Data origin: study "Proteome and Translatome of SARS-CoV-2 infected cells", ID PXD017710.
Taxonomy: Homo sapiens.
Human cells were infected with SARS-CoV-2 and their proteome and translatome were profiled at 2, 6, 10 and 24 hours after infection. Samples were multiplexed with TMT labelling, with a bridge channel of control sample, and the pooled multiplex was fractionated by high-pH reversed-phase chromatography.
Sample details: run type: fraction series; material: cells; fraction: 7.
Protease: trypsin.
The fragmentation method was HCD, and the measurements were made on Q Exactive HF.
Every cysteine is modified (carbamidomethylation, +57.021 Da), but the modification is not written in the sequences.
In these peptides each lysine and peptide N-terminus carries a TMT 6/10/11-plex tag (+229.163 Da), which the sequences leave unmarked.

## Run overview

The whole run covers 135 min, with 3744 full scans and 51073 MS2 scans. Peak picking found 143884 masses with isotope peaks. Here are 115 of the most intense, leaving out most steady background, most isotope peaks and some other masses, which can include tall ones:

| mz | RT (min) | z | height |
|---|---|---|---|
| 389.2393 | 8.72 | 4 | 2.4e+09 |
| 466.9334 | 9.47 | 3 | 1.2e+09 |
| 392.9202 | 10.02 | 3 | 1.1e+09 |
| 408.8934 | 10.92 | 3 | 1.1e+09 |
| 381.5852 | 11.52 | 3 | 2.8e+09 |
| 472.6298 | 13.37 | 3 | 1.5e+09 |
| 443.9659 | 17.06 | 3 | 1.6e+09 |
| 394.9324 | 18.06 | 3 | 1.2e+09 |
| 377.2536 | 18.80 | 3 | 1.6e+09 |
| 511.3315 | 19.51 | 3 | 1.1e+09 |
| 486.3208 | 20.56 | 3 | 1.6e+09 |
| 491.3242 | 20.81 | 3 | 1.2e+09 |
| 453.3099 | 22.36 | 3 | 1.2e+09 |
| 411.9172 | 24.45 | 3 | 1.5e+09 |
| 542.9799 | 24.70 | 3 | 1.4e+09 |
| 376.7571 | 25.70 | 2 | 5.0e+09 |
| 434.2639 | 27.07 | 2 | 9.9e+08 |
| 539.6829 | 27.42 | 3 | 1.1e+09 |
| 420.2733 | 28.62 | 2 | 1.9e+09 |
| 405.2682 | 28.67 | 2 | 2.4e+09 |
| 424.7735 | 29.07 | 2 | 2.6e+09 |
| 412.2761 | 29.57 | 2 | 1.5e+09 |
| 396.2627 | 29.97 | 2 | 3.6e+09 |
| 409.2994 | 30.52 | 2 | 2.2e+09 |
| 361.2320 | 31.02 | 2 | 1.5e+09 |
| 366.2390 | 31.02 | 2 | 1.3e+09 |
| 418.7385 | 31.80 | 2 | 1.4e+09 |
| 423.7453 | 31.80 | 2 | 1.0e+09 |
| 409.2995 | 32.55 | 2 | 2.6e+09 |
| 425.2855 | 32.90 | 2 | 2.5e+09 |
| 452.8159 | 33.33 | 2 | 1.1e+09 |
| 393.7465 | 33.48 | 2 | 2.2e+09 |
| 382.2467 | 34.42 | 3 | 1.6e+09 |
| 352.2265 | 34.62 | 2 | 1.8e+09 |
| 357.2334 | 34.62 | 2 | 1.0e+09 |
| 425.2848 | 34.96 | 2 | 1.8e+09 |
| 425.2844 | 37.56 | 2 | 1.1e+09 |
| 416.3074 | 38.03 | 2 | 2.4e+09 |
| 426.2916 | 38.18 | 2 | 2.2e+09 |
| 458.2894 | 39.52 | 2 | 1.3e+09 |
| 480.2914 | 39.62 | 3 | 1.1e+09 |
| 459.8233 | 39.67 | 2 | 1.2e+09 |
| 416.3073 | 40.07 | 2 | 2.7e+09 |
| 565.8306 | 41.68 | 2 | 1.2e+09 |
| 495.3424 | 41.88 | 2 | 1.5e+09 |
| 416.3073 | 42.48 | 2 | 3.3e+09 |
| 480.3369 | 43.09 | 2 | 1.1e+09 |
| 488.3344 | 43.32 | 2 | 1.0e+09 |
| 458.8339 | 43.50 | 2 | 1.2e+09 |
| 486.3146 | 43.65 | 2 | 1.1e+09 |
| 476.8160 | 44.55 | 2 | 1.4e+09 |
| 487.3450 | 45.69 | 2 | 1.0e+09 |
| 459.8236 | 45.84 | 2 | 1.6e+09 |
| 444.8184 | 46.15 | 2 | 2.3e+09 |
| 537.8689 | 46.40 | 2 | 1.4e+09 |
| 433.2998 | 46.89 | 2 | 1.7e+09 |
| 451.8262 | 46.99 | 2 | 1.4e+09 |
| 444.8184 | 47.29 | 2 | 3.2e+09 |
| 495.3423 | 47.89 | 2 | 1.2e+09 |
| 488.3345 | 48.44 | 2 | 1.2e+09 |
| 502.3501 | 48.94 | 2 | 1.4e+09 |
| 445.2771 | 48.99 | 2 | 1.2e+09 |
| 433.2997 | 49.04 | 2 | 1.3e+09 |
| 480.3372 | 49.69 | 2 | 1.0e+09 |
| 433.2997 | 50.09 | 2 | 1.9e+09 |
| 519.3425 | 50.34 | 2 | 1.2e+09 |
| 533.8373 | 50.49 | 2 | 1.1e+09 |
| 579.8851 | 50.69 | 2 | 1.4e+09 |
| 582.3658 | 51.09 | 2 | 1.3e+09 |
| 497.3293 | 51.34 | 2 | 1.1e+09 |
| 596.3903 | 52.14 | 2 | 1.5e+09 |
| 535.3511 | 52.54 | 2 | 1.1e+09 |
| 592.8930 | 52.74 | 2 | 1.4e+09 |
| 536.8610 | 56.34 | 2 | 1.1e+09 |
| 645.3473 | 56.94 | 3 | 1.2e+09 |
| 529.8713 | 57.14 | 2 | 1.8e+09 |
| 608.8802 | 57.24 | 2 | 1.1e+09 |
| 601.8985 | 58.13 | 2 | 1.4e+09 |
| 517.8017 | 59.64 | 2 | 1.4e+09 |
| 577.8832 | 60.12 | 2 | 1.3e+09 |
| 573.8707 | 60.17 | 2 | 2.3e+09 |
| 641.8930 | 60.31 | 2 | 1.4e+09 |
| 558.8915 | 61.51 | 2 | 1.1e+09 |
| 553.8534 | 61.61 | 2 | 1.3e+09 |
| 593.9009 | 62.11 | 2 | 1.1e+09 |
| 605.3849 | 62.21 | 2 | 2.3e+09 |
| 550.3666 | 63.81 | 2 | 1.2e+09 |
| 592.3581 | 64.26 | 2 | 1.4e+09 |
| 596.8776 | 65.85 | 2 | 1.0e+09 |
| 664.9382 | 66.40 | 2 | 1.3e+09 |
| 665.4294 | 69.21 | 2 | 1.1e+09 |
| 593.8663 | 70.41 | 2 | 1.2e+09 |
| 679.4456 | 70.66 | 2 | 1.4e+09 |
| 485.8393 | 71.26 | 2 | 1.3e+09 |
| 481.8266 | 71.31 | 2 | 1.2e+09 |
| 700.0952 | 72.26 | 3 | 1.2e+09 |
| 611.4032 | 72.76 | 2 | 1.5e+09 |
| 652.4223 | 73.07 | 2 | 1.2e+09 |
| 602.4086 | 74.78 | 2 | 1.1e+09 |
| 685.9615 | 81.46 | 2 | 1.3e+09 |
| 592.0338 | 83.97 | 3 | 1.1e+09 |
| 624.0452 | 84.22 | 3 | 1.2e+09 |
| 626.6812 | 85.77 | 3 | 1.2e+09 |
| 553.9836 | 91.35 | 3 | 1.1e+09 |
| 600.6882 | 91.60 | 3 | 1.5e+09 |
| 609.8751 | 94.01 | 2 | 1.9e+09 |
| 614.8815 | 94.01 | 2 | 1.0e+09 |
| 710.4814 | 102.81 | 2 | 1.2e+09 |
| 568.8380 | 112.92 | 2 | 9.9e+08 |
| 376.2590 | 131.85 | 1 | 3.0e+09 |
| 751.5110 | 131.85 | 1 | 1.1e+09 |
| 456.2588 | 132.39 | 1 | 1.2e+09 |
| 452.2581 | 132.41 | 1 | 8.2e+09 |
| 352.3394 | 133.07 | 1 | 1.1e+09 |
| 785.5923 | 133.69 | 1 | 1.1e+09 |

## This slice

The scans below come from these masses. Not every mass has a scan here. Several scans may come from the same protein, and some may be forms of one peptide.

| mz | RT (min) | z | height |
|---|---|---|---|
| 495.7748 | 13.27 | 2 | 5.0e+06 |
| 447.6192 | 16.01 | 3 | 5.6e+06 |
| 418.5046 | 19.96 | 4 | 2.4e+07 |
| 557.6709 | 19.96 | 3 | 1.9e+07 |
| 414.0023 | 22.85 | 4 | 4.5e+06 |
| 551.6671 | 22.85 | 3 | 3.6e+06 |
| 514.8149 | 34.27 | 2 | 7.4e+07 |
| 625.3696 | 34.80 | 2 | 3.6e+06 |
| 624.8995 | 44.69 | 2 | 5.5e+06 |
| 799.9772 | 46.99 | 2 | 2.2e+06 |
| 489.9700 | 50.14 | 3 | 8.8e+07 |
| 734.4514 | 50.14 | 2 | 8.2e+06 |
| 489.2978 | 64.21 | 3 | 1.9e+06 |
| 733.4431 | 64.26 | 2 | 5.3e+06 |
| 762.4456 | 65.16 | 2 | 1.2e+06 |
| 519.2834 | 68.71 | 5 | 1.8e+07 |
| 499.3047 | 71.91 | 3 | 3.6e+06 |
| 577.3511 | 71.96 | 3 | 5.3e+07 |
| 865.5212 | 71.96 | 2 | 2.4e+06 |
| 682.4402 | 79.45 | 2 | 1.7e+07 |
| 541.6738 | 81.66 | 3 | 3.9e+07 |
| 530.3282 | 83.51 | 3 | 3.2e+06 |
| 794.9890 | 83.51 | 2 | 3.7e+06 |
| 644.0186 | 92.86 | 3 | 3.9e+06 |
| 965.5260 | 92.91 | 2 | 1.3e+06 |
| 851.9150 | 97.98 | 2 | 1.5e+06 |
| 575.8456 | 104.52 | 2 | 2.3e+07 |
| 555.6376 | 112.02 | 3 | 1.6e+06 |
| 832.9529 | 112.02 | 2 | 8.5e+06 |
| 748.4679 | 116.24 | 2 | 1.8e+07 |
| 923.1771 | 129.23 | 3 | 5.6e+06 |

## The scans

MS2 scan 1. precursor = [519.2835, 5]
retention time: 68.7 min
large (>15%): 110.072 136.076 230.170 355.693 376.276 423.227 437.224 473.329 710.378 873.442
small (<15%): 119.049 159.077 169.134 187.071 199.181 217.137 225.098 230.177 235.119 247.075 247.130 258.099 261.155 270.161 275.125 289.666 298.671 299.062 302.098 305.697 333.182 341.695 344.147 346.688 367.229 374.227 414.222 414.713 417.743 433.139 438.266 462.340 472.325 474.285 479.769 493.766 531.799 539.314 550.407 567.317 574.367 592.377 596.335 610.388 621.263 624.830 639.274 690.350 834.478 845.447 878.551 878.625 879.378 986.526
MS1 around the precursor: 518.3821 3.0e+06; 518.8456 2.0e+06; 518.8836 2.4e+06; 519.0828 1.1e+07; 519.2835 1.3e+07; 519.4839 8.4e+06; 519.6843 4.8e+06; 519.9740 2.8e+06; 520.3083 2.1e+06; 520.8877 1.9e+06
Interpreted peaks: 110.072 -> imm. H | 136.076 -> imm. Y | 159.077 -> int TG | 187.071 -> int DA | 225.098 -> int SH | 230.170 -> intact tag | 235.119 -> int HP | 247.075 -> int MD | 247.130 -> int HH-CO | 261.155 -> b3-H2O++ | 270.161 -> b3++ | 275.125 -> int HH | 289.666 -> b4-H2O++ | 298.671 -> b4++ | 302.098 -> int DAD | 305.697 -> y3++ | 346.688 -> b5-H2O++ | 355.693 -> b5++ | 367.229 -> b1 | 374.227 -> y4++ | 376.276 -> y1 | 417.743 -> y5++ | 433.139 -> int MDAD | 437.224 -> b6++ | 438.266 -> b2 | 473.329 -> y2 | 474.285 -> y6++ | 493.766 -> b7++ | 531.799 -> y7++ | 539.314 -> b3 | 567.317 -> y8++ | 592.377 -> y3-H2O | 596.335 -> b4 | 610.388 -> y3 | 624.830 -> y9++ | 690.350 -> y10++ | 710.378 -> b5 | 834.478 -> y5 | 845.447 -> a6 | 873.442 -> b6 | 986.526 -> b7
Top candidate: HATGNYIIIMDADLSHHPK isolated at M+1
Reliability: 99%

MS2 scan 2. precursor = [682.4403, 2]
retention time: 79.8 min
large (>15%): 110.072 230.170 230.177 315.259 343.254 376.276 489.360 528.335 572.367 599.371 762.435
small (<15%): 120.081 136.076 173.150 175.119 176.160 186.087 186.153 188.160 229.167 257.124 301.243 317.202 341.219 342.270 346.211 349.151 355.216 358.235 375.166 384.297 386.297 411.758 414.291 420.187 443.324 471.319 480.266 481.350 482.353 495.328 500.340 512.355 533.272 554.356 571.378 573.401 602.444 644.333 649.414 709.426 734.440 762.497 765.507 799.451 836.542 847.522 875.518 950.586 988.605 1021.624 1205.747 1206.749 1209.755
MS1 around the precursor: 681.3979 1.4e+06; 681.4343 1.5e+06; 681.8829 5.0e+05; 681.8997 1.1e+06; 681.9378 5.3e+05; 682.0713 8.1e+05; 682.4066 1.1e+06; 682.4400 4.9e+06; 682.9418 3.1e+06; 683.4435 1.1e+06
Interpreted peaks: 136.076 -> imm. Y | 230.170 -> intact tag | 257.124 -> int ANA | 315.259 -> a1 | 343.254 -> b1 | 349.151 -> int NAY | 376.276 -> y1 | 386.297 -> a2 | 414.291 -> b2 | 420.187 -> int ANAY | 489.360 -> y2 | 500.340 -> a3 | 528.335 -> b3 | 571.378 -> a4 | 599.371 -> b4 | 602.444 -> y3 | 734.440 -> a5 | 762.435 -> b5 | 765.507 -> y4 | 836.542 -> y5 | 847.522 -> a6 | 875.518 -> b6 | 950.586 -> y6 | 988.605 -> b7 | 1021.624 -> y7
Top candidate: IANAYIIK
Reliability: 99%

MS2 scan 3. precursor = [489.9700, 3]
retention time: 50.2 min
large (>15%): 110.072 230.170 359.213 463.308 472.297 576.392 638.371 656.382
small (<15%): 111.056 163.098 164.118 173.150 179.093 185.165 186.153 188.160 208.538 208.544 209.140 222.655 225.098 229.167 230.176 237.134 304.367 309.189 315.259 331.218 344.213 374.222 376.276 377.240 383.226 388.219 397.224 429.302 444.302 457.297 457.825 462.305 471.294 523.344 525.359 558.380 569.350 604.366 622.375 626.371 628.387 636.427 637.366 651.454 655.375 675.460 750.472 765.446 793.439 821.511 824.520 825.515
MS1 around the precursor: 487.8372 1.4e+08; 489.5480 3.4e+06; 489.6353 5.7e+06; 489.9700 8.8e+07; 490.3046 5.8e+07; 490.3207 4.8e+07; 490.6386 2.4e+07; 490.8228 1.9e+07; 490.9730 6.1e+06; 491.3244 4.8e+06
Interpreted peaks: 110.072 -> imm. H | 209.140 -> int HV-CO | 225.098 -> int SH | 230.170 -> intact tag | 237.134 -> int HV | 331.218 -> a1 | 359.213 -> b1 | 376.276 -> y1 | 388.219 -> b5-H2O++ | 397.224 -> b5++ | 444.302 -> a2 | 463.308 -> y2 | 472.297 -> b2 | 558.380 -> y3-H2O | 569.350 -> b3 | 576.392 -> y3 | 628.387 -> a4 | 638.371 -> b4-H2O | 656.382 -> b4 | 675.460 -> y4 | 765.446 -> a5 | 793.439 -> b5
Top candidate: EIPSHVLSK
Reliability: 99%

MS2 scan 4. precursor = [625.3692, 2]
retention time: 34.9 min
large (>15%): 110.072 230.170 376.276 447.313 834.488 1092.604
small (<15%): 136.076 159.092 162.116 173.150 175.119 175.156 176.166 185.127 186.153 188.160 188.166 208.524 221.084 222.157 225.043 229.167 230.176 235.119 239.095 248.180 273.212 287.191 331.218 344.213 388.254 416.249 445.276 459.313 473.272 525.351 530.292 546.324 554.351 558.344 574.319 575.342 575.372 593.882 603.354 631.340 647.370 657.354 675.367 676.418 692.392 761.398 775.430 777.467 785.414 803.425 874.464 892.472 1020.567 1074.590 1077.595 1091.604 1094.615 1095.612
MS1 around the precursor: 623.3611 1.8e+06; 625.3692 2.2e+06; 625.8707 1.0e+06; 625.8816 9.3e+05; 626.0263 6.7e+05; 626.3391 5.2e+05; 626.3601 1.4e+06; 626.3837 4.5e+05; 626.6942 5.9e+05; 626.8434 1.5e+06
Interpreted peaks: 159.092 -> imm. W | 230.170 -> intact tag | 376.276 -> y1 | 388.254 -> a1 | 416.249 -> b1 | 445.276 -> a2 | 447.313 -> y2 | 473.272 -> b2 | 546.324 -> a3 | 558.344 -> y3-NH3 | 574.319 -> b3 | 575.372 -> y3 | 647.370 -> a4 | 657.354 -> b4-H2O | 675.367 -> b4 | 676.418 -> y4 | 775.430 -> a5 | 777.467 -> y5 | 785.414 -> b5-H2O | 803.425 -> b5 | 834.488 -> y6 | 874.464 -> b6
Top candidate: WGTTQAK
Reliability: 99%

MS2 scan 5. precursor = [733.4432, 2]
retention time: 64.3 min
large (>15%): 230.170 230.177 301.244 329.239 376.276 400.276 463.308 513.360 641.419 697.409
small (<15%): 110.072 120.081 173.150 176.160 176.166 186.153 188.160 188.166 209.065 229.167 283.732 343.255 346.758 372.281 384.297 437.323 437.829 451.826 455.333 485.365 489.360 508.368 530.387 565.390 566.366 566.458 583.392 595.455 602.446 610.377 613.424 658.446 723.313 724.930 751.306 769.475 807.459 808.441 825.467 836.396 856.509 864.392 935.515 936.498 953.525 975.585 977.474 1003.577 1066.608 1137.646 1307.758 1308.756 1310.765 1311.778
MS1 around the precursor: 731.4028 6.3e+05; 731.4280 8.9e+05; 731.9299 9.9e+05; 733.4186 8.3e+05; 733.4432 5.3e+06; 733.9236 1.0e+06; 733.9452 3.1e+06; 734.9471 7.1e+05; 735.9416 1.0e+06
Interpreted peaks: 120.081 -> imm. F | 230.170 -> intact tag | 301.244 -> a1 | 329.239 -> b1 | 372.281 -> a2 | 376.276 -> y1 | 400.276 -> b2 | 463.308 -> y2 | 485.365 -> a3 | 513.360 -> b3 | 610.377 -> y3 | 613.424 -> a4 | 641.419 -> b4 | 697.409 -> y4 | 724.930 -> p-NH3++ | 769.475 -> b5 | 807.459 -> y5-H2O | 808.441 -> y5-NH3 | 825.467 -> y5 | 856.509 -> b6 | 935.515 -> y6-H2O | 936.498 -> y6-NH3 | 953.525 -> y6 | 975.585 -> a7 | 1003.577 -> b7 | 1066.608 -> y7 | 1137.646 -> y8
Top candidate: VALQQSFSK
Reliability: 99%
Probable co-eluting peptide: SCNCLLLK (2+, m/z 733.42): 489.360 -> y2 | 602.446 -> y3 | 751.306 -> b4 | 864.392 -> b5 | 977.474 -> b6

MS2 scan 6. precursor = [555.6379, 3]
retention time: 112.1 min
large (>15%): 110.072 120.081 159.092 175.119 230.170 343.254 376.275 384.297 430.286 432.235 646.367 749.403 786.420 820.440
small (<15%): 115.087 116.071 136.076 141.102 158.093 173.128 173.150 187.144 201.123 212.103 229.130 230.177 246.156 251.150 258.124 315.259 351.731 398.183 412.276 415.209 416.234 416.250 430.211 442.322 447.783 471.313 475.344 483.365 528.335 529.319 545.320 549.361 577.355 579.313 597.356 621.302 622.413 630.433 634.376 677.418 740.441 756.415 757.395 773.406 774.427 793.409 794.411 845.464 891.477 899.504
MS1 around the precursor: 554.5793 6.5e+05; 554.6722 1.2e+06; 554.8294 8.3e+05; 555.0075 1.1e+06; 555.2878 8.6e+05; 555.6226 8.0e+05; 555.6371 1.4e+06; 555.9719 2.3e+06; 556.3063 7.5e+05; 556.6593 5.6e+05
Interpreted peaks: 120.081 -> imm. F | 158.093 -> y1-NH3 | 159.092 -> imm. W | 175.119 -> y1 | 229.130 -> y2-NH3 | 230.170 -> intact tag | 246.156 -> y2 | 258.124 -> int WA | 315.259 -> a1 | 343.254 -> b1 | 412.276 -> b2-H2O | 415.209 -> y3-NH3 | 430.286 -> b2 | 432.235 -> y3 | 545.320 -> y4 | 549.361 -> a3 | 577.355 -> b3 | 634.376 -> b4 | 646.367 -> y5 | 749.403 -> b5 | 756.415 -> y6-H2O | 757.395 -> y6-NH3 | 774.427 -> y6 | 820.440 -> b6 | 845.464 -> y7 | 891.477 -> b7
Top candidate: LSFGDAAQTLWAR
Reliability: 99%

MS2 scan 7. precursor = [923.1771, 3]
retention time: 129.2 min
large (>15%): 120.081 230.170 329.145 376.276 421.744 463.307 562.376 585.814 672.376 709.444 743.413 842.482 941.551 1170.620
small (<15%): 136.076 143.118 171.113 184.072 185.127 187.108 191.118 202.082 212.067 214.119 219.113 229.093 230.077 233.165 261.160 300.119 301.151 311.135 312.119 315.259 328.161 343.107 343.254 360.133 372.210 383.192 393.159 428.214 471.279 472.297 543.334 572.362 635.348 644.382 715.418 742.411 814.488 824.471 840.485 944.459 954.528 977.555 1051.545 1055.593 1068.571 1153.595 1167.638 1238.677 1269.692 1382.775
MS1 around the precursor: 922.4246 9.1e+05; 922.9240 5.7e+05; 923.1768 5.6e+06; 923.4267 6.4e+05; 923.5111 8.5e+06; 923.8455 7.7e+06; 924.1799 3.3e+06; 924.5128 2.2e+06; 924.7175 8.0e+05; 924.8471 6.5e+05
Interpreted peaks: 120.081 -> imm. F | 143.118 -> int AV-CO | 171.113 -> int AV | 187.108 -> int VS | 191.118 -> int FA-CO | 202.082 -> int ND-CO | 214.119 -> int VN | 219.113 -> int FA | 229.093 -> int NN | 230.077 -> int ND | 230.170 -> intact tag | 233.165 -> int LF-CO | 261.160 -> int LF | 315.259 -> a1 | 328.161 -> int VNN | 329.145 -> int VND | 343.254 -> b1 | 360.133 -> int NNM | 376.276 -> y1 | 393.159 -> int NMF | 428.214 -> int VVND | 463.307 -> y2 | 472.297 -> b2 | 543.334 -> b3 | 562.376 -> y3 | 644.382 -> a4 | 672.376 -> b4 | 709.444 -> y4 | 715.418 -> a5 | 743.413 -> b5 | 814.488 -> a6 | 824.471 -> b6-H2O | 840.485 -> y5 | 842.482 -> b6 | 941.551 -> b7 | 954.528 -> y6 | 1051.545 -> y7-NH3 | 1055.593 -> b8 | 1068.571 -> y7 | 1153.595 -> b9-NH3 | 1167.638 -> y8 | 1170.620 -> b9 | 1238.677 -> y9 | 1269.692 -> b10 | 1382.775 -> b11
Top candidate: LEAEAVVNDVLFAVNNMFVSK
Reliability: 99%

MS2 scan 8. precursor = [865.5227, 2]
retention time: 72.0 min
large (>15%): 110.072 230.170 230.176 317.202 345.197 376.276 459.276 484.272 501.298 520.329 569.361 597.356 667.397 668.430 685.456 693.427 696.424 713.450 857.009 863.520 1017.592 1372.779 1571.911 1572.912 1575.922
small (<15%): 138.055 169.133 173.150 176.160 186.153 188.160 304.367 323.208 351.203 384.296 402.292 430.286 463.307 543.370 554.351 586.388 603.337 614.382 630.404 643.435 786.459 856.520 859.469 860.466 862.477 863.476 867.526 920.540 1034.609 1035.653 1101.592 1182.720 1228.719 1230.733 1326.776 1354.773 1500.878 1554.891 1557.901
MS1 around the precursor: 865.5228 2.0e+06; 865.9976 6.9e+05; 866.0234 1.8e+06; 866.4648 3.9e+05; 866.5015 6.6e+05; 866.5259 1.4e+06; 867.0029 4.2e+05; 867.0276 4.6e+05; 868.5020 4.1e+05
Interpreted peaks: 230.170 -> intact tag | 317.202 -> a1 | 345.197 -> b1 | 351.203 -> int VPGP | 376.276 -> y1 | 463.307 -> y2 | 484.272 -> b2-NH3 | 501.298 -> b2 | 520.329 -> y3 | 586.388 -> a3 | 597.356 -> b3-NH3 | 614.382 -> b3 | 667.397 -> y4 | 685.456 -> a4 | 693.427 -> y11++ | 696.424 -> b4-NH3 | 713.450 -> b4 | 856.520 -> p-H2O++ | 857.009 -> p-NH3++ | 863.520 -> y6 | 867.526 -> b6 | 920.540 -> y7 | 1017.592 -> y8 | 1326.776 -> a11 | 1354.773 -> b11
Top candidate: DRLVPGPVFGSK
Reliability: 99%

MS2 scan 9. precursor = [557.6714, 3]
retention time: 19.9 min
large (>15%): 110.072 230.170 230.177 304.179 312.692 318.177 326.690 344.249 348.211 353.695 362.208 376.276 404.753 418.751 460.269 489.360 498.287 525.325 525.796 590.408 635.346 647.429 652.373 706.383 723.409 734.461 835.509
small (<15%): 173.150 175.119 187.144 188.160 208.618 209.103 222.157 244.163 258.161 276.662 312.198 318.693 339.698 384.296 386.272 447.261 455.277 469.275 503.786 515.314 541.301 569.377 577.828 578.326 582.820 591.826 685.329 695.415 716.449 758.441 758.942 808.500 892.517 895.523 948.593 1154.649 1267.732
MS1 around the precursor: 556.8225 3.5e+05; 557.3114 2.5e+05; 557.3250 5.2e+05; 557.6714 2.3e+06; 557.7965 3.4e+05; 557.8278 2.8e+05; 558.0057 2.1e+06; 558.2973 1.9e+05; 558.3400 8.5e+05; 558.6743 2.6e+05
Interpreted peaks: 110.072 -> imm. H | 209.103 -> int HA | 230.170 -> intact tag | 258.161 -> b2++ | 318.177 -> b3-NH3++ | 326.690 -> b3++ | 353.695 -> b4-NH3++ | 362.208 -> b4++ | 376.276 -> y1 | 386.272 -> b1 | 418.751 -> b5++ | 460.269 -> b6-H2O++ | 469.275 -> b6++ | 489.360 -> y2 | 498.287 -> b2-NH3 | 503.786 -> b7-H2O++ | 515.314 -> b2 | 541.301 -> b8++ | 582.820 -> b9-H2O++ | 590.408 -> y3 | 591.826 -> b9++ | 635.346 -> b3-NH3 | 647.429 -> y4 | 652.373 -> b3 | 695.415 -> a4 | 706.383 -> b4-NH3 | 716.449 -> y5-H2O | 723.409 -> b4 | 734.461 -> y5 | 835.509 -> y6 | 948.593 -> y7 | 1267.732 -> y10-H2O
Top candidate: REHALTSGTIK
Reliability: 99%

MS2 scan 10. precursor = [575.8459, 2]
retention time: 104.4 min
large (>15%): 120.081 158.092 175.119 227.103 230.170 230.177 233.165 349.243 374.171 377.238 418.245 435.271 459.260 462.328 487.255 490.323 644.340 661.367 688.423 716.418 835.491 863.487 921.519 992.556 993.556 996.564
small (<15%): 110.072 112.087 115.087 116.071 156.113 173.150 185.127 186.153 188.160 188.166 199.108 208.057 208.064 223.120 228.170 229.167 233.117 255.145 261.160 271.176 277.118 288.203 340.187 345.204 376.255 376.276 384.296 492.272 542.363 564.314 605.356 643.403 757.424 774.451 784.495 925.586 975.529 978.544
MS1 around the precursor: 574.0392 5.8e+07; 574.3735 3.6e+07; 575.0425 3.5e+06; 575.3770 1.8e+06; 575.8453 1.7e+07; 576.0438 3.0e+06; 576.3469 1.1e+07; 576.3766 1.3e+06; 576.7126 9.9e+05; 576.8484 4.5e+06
Interpreted peaks: 112.087 -> imm. R-NH3 | 120.081 -> imm. F | 158.092 -> y1-NH3 | 175.119 -> y1 | 199.108 -> int PE-CO | 227.103 -> int PE | 230.170 -> intact tag | 233.165 -> int FI-CO | 261.160 -> int FI | 271.176 -> y2-NH3 | 277.118 -> int EF | 288.203 -> y2 | 340.187 -> int IPE | 349.243 -> a1 | 374.171 -> int PEF | 377.238 -> b1 | 418.245 -> y3-NH3 | 435.271 -> y3 | 462.328 -> a2 | 487.255 -> int IPEF | 490.323 -> b2 | 564.314 -> y4 | 644.340 -> y5-NH3 | 661.367 -> y5 | 688.423 -> a4 | 716.418 -> b4 | 757.424 -> y6-NH3 | 774.451 -> y6 | 835.491 -> a5 | 863.487 -> b5
Top candidate: FIPEFIR
Reliability: 99%

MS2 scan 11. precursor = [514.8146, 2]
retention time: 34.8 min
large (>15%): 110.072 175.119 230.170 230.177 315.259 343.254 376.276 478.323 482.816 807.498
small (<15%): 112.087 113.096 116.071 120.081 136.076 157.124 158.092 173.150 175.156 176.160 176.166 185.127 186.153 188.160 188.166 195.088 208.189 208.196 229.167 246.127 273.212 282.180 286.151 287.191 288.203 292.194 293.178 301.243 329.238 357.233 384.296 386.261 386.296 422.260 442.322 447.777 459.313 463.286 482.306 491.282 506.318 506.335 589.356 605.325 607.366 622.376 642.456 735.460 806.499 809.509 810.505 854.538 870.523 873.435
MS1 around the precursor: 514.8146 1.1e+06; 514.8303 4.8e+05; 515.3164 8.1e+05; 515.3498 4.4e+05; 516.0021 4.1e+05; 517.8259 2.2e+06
Interpreted peaks: no ion series assigned
Top candidate: unassigned

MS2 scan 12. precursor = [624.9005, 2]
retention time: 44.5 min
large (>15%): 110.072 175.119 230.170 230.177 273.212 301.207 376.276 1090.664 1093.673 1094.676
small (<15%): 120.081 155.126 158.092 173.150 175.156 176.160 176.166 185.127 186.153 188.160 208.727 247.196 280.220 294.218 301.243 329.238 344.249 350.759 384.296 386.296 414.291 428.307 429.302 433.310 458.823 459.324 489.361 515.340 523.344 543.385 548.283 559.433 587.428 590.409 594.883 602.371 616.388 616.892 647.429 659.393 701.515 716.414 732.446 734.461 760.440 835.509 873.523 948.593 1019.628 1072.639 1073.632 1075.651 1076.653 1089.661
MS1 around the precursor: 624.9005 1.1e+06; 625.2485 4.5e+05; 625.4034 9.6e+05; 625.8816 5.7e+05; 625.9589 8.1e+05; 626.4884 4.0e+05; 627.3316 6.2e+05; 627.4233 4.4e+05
Compared with scan 9, the neutral mass is about 422.21 Da lighter. The peaks in common include scan 9's y1, y2, y3, y4, y5, y6 and y7. Moved by the same mass: scan 9's b4 to 301.207 (b1 here).
Interpreted peaks: 230.170 -> intact tag | 273.212 -> a1 | 301.207 -> b1 | 376.276 -> y1 | 386.296 -> a2 | 414.291 -> b2 | 489.361 -> y2 | 515.340 -> b3 | 590.409 -> y3 | 602.371 -> b4 | 616.388 -> p-NH3++ | 616.892 -> p-NH3++ isotope | 647.429 -> y4 | 659.393 -> b5 | 732.446 -> a6 | 734.461 -> y5 | 760.440 -> b6 | 835.509 -> y6 | 873.523 -> b7 | 948.593 -> y7
Top candidate: ALTSGTIK
Reliability: 99%

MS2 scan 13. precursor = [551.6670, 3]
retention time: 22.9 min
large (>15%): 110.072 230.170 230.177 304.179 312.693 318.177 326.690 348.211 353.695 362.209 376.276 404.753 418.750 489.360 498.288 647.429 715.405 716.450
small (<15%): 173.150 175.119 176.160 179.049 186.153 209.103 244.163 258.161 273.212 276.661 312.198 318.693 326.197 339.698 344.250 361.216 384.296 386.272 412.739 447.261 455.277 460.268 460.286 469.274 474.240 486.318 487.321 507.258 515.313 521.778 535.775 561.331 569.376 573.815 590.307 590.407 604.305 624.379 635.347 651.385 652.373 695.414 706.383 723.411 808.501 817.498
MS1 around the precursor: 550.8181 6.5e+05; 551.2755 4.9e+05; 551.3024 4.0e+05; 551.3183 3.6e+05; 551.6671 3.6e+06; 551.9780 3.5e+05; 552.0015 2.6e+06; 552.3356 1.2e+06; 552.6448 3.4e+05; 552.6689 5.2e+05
Against scan 9, this peptide measures about 18.01 Da lighter. The peaks in common include scan 9's b4, b4++, b5++, b6++, y1, y2, y3 and y4. Shifted by that mass: scan 9's y5 to 716.450, y6 to 817.498.
Interpreted peaks: 110.072 -> imm. H | 209.103 -> int HA | 230.170 -> intact tag | 258.161 -> b2++ | 318.177 -> b3-NH3++ | 326.690 -> b3++ | 353.695 -> b4-NH3++ | 362.209 -> b4++ | 376.276 -> y1 | 386.272 -> b1 | 418.750 -> b5++ | 460.268 -> b6-H2O++ | 469.274 -> b6++ | 487.321 -> a2 | 489.360 -> y2 | 498.288 -> b2-NH3 | 515.313 -> b2 | 561.331 -> y9-NH3++ | 573.815 -> b9-H2O++ | 590.407 -> y3 | 624.379 -> a3 | 635.347 -> b3-NH3 | 647.429 -> y4 | 652.373 -> b3 | 695.414 -> a4 | 706.383 -> b4-NH3 | 716.450 -> y5 | 723.411 -> b4 | 817.498 -> y6
Top candidate: REHALTS[Dehydrated]GTIK
Reliability: 85%

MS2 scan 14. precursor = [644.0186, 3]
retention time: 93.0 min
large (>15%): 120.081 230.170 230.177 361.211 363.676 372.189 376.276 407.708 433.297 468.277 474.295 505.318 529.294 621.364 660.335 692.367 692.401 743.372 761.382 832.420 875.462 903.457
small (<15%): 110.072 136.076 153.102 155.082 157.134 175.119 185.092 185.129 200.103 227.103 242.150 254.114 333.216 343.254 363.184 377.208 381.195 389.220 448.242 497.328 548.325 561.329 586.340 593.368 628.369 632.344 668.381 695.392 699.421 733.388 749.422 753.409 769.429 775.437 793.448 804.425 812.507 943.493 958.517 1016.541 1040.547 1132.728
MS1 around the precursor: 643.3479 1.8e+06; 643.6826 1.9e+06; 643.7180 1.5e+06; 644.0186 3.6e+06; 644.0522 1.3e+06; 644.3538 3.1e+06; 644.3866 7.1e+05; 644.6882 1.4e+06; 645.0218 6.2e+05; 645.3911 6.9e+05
Interpreted peaks: 120.081 -> imm. F | 136.076 -> imm. Y | 230.170 -> intact tag | 333.216 -> a1 | 361.211 -> b1 | 376.276 -> y1 | 474.295 -> b2 | 505.318 -> y2 | 593.368 -> a3 | 621.364 -> b3 | 668.381 -> y3 | 692.401 -> b4 | 769.429 -> y4 | 775.437 -> b5-H2O | 793.448 -> b5 | 943.493 -> y6 | 1040.547 -> y7
Top candidate: MLFATPPSSTYEK
Reliability: 99%

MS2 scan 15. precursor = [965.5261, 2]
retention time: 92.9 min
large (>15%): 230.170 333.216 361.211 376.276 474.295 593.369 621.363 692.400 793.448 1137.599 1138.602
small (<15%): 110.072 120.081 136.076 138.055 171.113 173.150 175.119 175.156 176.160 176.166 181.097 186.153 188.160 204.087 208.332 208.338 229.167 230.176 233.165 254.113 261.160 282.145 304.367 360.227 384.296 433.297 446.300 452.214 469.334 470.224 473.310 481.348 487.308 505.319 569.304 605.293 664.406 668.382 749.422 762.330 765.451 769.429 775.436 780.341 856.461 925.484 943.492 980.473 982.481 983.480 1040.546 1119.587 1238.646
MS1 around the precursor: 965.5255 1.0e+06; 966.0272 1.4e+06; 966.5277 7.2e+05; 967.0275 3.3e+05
The same neutral mass as scan 14, at another charge and at about the same time. Shared peaks include scan 14's b4, b5, y1, y2, y3, y4, y6 and y7.
Interpreted peaks: 120.081 -> imm. F | 136.076 -> imm. Y | 230.170 -> intact tag | 233.165 -> int LF-CO | 261.160 -> int LF | 282.145 -> int PPS | 333.216 -> a1 | 361.211 -> b1 | 376.276 -> y1 | 446.300 -> a2 | 470.224 -> int PPSST | 474.295 -> b2 | 487.308 -> y2-H2O | 505.319 -> y2 | 569.304 -> y8++ | 593.369 -> a3 | 621.363 -> b3 | 664.406 -> a4 | 668.382 -> y3 | 692.400 -> b4 | 765.451 -> a5 | 769.429 -> y4 | 775.436 -> b5-H2O | 793.448 -> b5 | 856.461 -> y5 | 925.484 -> y6-H2O | 943.492 -> y6 | 1040.546 -> y7 | 1119.587 -> y8-H2O | 1137.599 -> y8 | 1138.602 -> y8 isotope | 1238.646 -> y9
Top candidate: MLFATPPSSTYEK
Reliability: 99%

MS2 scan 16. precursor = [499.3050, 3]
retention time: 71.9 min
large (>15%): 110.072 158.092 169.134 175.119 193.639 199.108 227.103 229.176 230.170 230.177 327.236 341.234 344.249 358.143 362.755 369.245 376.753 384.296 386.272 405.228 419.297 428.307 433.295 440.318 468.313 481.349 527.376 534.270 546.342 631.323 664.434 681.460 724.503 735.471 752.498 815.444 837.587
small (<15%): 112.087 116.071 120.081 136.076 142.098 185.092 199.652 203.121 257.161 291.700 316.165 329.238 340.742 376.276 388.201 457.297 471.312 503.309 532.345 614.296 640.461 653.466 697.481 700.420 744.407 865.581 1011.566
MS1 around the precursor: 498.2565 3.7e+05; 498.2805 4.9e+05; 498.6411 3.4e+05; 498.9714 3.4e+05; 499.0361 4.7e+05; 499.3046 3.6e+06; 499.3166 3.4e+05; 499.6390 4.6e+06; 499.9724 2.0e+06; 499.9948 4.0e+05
Interpreted peaks: 112.087 -> imm. R-NH3 | 158.092 -> y1-NH3 | 175.119 -> y1 | 193.639 -> b1++ | 199.108 -> int PE-CO | 227.103 -> int PE | 230.170 -> intact tag | 257.161 -> y2-NH3 | 291.700 -> b3++ | 316.165 -> y5++ | 341.234 -> b4++ | 358.143 -> int PEM | 376.753 -> b5++ | 386.272 -> b1 | 388.201 -> y3-NH3 | 405.228 -> y3 | 433.295 -> b6++ | 468.313 -> b2-NH3 | 534.270 -> y4 | 546.342 -> b8++ | 614.296 -> y5-NH3 | 631.323 -> y5 | 653.466 -> a4 | 664.434 -> b4-NH3 | 681.460 -> b4 | 724.503 -> a5 | 735.471 -> b5-NH3 | 744.407 -> y6 | 752.498 -> b5 | 815.444 -> y7 | 837.587 -> a6 | 865.581 -> b6 | 1011.566 -> y9
Top candidate: RVPVALPEMVR
Reliability: 99%

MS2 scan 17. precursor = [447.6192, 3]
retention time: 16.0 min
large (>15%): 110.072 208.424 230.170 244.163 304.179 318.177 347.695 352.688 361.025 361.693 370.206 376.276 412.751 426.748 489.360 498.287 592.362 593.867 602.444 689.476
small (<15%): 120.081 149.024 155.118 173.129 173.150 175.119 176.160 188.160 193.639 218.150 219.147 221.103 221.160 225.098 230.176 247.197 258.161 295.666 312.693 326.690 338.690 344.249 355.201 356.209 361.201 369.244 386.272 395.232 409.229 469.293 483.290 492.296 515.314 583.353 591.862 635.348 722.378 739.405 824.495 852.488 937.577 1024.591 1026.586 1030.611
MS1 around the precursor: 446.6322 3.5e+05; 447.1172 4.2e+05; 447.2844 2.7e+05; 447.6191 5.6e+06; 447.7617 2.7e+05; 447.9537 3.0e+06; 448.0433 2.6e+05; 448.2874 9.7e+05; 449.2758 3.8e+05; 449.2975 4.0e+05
Interpreted peaks: 110.072 -> imm. H | 193.639 -> b1++ | 225.098 -> int HS | 230.170 -> intact tag | 258.161 -> b2++ | 318.177 -> b3-NH3++ | 326.690 -> b3++ | 361.201 -> b4-H2O++ | 361.693 -> b4-NH3++ | 370.206 -> b4++ | 376.276 -> y1 | 386.272 -> b1 | 426.748 -> b5++ | 483.290 -> b6++ | 489.360 -> y2 | 498.287 -> b2-NH3 | 515.314 -> b2 | 602.444 -> y3 | 635.348 -> b3-NH3 | 689.476 -> y4 | 722.378 -> b4-NH3 | 739.405 -> b4 | 824.495 -> a5 | 852.488 -> b5
Top candidate: REHSLIK
Reliability: 99%

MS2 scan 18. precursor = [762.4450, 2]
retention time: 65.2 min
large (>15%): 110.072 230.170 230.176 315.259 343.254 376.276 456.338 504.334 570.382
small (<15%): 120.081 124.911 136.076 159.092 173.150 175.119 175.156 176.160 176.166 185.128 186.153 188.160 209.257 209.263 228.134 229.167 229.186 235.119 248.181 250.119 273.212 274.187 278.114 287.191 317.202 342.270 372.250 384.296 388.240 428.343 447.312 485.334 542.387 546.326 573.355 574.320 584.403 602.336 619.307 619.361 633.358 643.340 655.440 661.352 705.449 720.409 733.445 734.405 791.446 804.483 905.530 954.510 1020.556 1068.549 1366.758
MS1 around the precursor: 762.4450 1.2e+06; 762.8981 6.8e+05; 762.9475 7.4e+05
Interpreted peaks: 136.076 -> imm. Y | 228.134 -> int IN | 230.170 -> intact tag | 250.119 -> int NY-CO | 278.114 -> int NY | 315.259 -> a1 | 343.254 -> b1 | 376.276 -> y1 | 428.343 -> a2 | 447.312 -> y2 | 456.338 -> b2 | 504.334 -> y3 | 542.387 -> a3 | 570.382 -> b3 | 602.336 -> y4-NH3 | 619.361 -> y4 | 705.449 -> a4 | 720.409 -> y5 | 733.445 -> b4 | 791.446 -> y6 | 804.483 -> b5 | 905.530 -> b6 | 954.510 -> y7 | 1020.556 -> b7 | 1068.549 -> y8
Top candidate: LINYATN[Deamidated]GAK
Reliability: 99%

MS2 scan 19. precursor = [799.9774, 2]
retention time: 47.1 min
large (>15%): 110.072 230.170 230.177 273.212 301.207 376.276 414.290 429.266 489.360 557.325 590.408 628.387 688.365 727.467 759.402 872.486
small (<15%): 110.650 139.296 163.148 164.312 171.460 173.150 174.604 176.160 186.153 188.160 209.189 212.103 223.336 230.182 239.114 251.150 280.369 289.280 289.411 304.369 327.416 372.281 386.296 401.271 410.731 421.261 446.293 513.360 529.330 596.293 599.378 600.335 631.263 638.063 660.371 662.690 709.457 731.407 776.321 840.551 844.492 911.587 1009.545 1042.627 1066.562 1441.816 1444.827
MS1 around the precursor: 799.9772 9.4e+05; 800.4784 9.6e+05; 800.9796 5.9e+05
Interpreted peaks: 110.072 -> imm. H | 230.170 -> intact tag | 239.114 -> int HT | 251.150 -> int LH | 273.212 -> a1 | 301.207 -> b1 | 376.276 -> y1 | 401.271 -> a2 | 429.266 -> b2 | 489.360 -> y2 | 529.330 -> a3 | 557.325 -> b3 | 590.408 -> y3 | 660.371 -> a4 | 688.365 -> b4 | 709.457 -> y4-H2O | 727.467 -> y4 | 731.407 -> a5 | 759.402 -> b5 | 840.551 -> y5 | 844.492 -> a6 | 872.486 -> b6 | 911.587 -> y6 | 1009.545 -> b7 | 1042.627 -> y7
Top candidate: AQQMALHTLK
Reliability: 99%

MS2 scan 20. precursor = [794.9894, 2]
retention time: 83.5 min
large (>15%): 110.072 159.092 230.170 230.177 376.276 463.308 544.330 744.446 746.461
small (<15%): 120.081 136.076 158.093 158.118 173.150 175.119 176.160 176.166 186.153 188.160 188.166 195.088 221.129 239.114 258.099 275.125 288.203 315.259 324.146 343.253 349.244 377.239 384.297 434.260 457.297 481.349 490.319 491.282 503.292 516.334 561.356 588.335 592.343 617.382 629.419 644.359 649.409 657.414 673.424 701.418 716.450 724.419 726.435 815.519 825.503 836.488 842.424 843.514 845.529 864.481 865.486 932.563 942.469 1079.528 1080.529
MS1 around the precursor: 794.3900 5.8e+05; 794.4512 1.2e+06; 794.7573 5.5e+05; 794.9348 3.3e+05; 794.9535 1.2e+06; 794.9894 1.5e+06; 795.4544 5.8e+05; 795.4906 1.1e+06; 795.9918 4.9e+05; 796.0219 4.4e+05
Interpreted peaks: 230.170 -> intact tag | 315.259 -> a1 | 343.253 -> b1 | 376.276 -> y1 | 457.297 -> b2 | 463.308 -> y2 | 516.334 -> a3 | 544.330 -> b3 | 629.419 -> a4 | 649.409 -> y4 | 657.414 -> b4 | 716.450 -> a5 | 726.435 -> b5-H2O | 744.446 -> b5 | 746.461 -> y5 | 815.519 -> a6 | 825.503 -> b6-H2O | 843.514 -> b6 | 845.529 -> y6 | 932.563 -> y7
Top candidate: LNSLSVPSVSK
Reliability: 99%

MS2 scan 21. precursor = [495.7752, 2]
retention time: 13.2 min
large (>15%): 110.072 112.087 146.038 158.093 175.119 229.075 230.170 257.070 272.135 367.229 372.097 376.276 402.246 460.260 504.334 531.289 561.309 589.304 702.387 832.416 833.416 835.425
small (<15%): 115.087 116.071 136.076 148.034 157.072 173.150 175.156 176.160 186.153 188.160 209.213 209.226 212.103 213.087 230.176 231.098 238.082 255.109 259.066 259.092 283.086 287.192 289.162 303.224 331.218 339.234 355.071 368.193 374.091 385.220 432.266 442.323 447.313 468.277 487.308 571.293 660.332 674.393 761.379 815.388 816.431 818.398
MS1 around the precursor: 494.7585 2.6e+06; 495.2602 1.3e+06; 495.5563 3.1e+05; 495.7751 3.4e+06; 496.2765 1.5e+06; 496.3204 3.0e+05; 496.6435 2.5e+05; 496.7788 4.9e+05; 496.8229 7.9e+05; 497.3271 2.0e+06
Interpreted peaks: 112.087 -> imm. R-NH3 | 158.093 -> y1-NH3 | 175.119 -> y1 | 230.170 -> intact tag | 303.224 -> a1 | 331.218 -> b1 | 385.220 -> y4-NH3 | 402.246 -> y4 | 432.266 -> a2 | 460.260 -> b2 | 531.289 -> y5 | 561.309 -> a3 | 571.293 -> b3-H2O | 589.304 -> b3 | 816.431 -> b6
Top candidate: TEEAVGR
Reliability: 95%

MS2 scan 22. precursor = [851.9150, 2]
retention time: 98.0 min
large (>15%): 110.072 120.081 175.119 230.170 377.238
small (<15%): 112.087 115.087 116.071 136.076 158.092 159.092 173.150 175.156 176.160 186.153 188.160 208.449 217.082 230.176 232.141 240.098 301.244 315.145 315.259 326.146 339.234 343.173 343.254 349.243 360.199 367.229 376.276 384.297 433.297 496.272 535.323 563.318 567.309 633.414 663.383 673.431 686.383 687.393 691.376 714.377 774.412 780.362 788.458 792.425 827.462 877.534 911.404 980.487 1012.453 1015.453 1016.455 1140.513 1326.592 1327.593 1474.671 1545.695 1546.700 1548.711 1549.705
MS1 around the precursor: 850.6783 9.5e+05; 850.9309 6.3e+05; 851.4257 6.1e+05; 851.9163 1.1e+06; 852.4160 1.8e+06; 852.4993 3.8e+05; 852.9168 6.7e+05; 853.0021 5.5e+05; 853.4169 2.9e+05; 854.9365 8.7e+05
Interpreted peaks: 112.087 -> imm. R-NH3 | 120.081 -> imm. F | 158.092 -> y1-NH3 | 159.092 -> imm. W | 175.119 -> y1 | 230.170 -> intact tag | 232.141 -> y2 | 343.173 -> y3-NH3 | 349.243 -> a1 | 360.199 -> y3 | 377.238 -> b1 | 535.323 -> a2 | 563.318 -> b2 | 663.383 -> a3 | 691.376 -> b3 | 774.412 -> b4-H2O | 780.362 -> y7 | 792.425 -> b4 | 911.404 -> y8 | 980.487 -> b6 | 1012.453 -> y9 | 1140.513 -> y10 | 1326.592 -> y11 | 1327.593 -> y11 isotope
Top candidate: FWQTMGFSEQGR
Reliability: 99%

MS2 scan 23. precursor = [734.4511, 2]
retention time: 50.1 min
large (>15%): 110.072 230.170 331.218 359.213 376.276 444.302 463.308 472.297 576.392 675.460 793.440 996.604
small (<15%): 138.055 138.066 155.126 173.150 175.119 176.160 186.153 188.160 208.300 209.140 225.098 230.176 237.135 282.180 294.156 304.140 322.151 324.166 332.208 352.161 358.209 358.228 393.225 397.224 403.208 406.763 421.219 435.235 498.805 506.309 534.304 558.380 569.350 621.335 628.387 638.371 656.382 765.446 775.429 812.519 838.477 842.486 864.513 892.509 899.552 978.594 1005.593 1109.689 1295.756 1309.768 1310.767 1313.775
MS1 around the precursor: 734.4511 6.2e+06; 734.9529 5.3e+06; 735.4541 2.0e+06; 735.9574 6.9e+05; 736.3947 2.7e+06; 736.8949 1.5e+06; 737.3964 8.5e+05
The same neutral mass as scan 3, at another charge and at about the same time. Shared peaks include scan 3's b3, b4, b5, b5++, y1, y2, y3 and y4.
Interpreted peaks: 110.072 -> imm. H | 209.140 -> int HV-CO | 225.098 -> int SH | 230.170 -> intact tag | 237.135 -> int HV | 304.140 -> int PSH-H2O | 322.151 -> int PSH | 324.166 -> int SHV | 331.218 -> a1 | 359.213 -> b1 | 376.276 -> y1 | 397.224 -> b5++ | 406.763 -> y5++ | 421.219 -> int PSHV | 435.235 -> int IPSH | 444.302 -> a2 | 463.308 -> y2 | 472.297 -> b2 | 498.805 -> y7++ | 534.304 -> int PSHVL | 558.380 -> y3-H2O | 569.350 -> b3 | 576.392 -> y3 | 621.335 -> int PSHVLS | 628.387 -> a4 | 638.371 -> b4-H2O | 656.382 -> b4 | 675.460 -> y4 | 765.446 -> a5 | 775.429 -> b5-H2O | 793.440 -> b5 | 812.519 -> y5 | 864.513 -> a6 | 892.509 -> b6 | 899.552 -> y6 | 978.594 -> y7-H2O | 996.604 -> y7 | 1005.593 -> b7 | 1109.689 -> y8
Top candidate: EIPSHVLSK
Reliability: 99%

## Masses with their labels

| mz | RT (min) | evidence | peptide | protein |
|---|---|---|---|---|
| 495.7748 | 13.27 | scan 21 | TEEAVGR | PPP6R2 |
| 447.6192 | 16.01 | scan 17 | REHSLIK | LMAN2 |
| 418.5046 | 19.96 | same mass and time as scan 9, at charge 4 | REHALTSGTIK | ELOC |
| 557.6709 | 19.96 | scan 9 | REHALTSGTIK | ELOC |
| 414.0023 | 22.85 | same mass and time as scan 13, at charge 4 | REHALTS[Dehydrated]GTIK | ELOC |
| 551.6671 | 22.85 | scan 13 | REHALTS[Dehydrated]GTIK | ELOC |
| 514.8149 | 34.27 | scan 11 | unknown | - |
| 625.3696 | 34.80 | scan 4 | WGTTQAK | DIP2B |
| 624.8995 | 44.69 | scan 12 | ALTSGTIK | ELOC |
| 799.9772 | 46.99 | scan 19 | AQQMALHTLK | SPATA20 |
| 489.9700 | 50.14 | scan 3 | EIPSHVLSK | ELOC |
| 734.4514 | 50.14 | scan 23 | EIPSHVLSK | ELOC |
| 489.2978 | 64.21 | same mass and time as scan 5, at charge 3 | VALQQSFSK | DIP2B |
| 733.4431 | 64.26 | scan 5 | VALQQSFSK | DIP2B |
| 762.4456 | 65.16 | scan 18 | LINYATN[Deamidated]GAK | SPATA20 |
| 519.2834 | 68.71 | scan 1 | HATGNYIIIMDADLSHHPK isolated at M+1 | DPM1 |
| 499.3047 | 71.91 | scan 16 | RVPVALPEMVR | SPATA20 |
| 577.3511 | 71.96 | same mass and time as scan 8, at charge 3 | DRLVPGPVFGSK | LMAN2 |
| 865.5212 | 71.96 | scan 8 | DRLVPGPVFGSK | LMAN2 |
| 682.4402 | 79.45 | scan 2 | IANAYIIK | RMDN1 |
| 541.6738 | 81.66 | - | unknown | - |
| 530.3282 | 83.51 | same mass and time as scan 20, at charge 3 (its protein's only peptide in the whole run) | LNSLSVPSVSK | CAMLG (rests on one peptide) |
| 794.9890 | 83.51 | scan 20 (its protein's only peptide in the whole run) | LNSLSVPSVSK | CAMLG (rests on one peptide) |
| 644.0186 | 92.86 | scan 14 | MLFATPPSSTYEK | RMDN1 |
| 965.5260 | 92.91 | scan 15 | MLFATPPSSTYEK | RMDN1 |
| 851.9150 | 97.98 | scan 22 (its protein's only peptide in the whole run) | FWQTMGFSEQGR | TSEN54 (rests on one peptide) |
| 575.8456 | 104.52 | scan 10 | FIPEFIR | DPM1 |
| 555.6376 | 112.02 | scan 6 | LSFGDAAQTLWAR | DIP2B |
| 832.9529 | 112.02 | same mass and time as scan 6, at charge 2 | LSFGDAAQTLWAR | DIP2B |
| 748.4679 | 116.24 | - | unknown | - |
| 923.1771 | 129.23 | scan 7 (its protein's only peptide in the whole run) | LEAEAVVNDVLFAVNNMFVSK | GSKIP (rests on one peptide) |

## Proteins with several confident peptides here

- Scans 1 and 10: 2 peptides of Dolichol-phosphate mannosyltransferase subunit 1 (DPM1, O60762). These scans cover residues 108-133 of its 260 residues.
- Scans 2, 14 and 15: 2 peptides of Regulator of microtubule dynamics protein 1 (RMDN1, Q96DB5). These scans cover residues 184-191 and 231-243 of its 314 residues.
- Scans 3, 9, 12, 13 and 23: 3 peptides of Elongin-C (ELOC, Q15369). These scans cover residues 33-43 and 64-72 of its 112 residues.
- Scans 4, 5 and 6: 3 peptides of Disco-interacting protein 2 homolog B (DIP2B, Q9P265). These scans cover residues 346-352, 1292-1300 and 1422-1434 of its 1576 residues.
- Scans 8 and 17: 2 peptides of Vesicular integral-membrane protein VIP36 (LMAN2, Q12907). These scans cover residues 56-62 and 140-151 of its 356 residues.
- Scans 16, 18 and 19: 3 peptides of Spermatogenesis-associated protein 20 (SPATA20, Q8TB22). These scans cover residues 293-302, 528-537 and 682-692 of its 786 residues.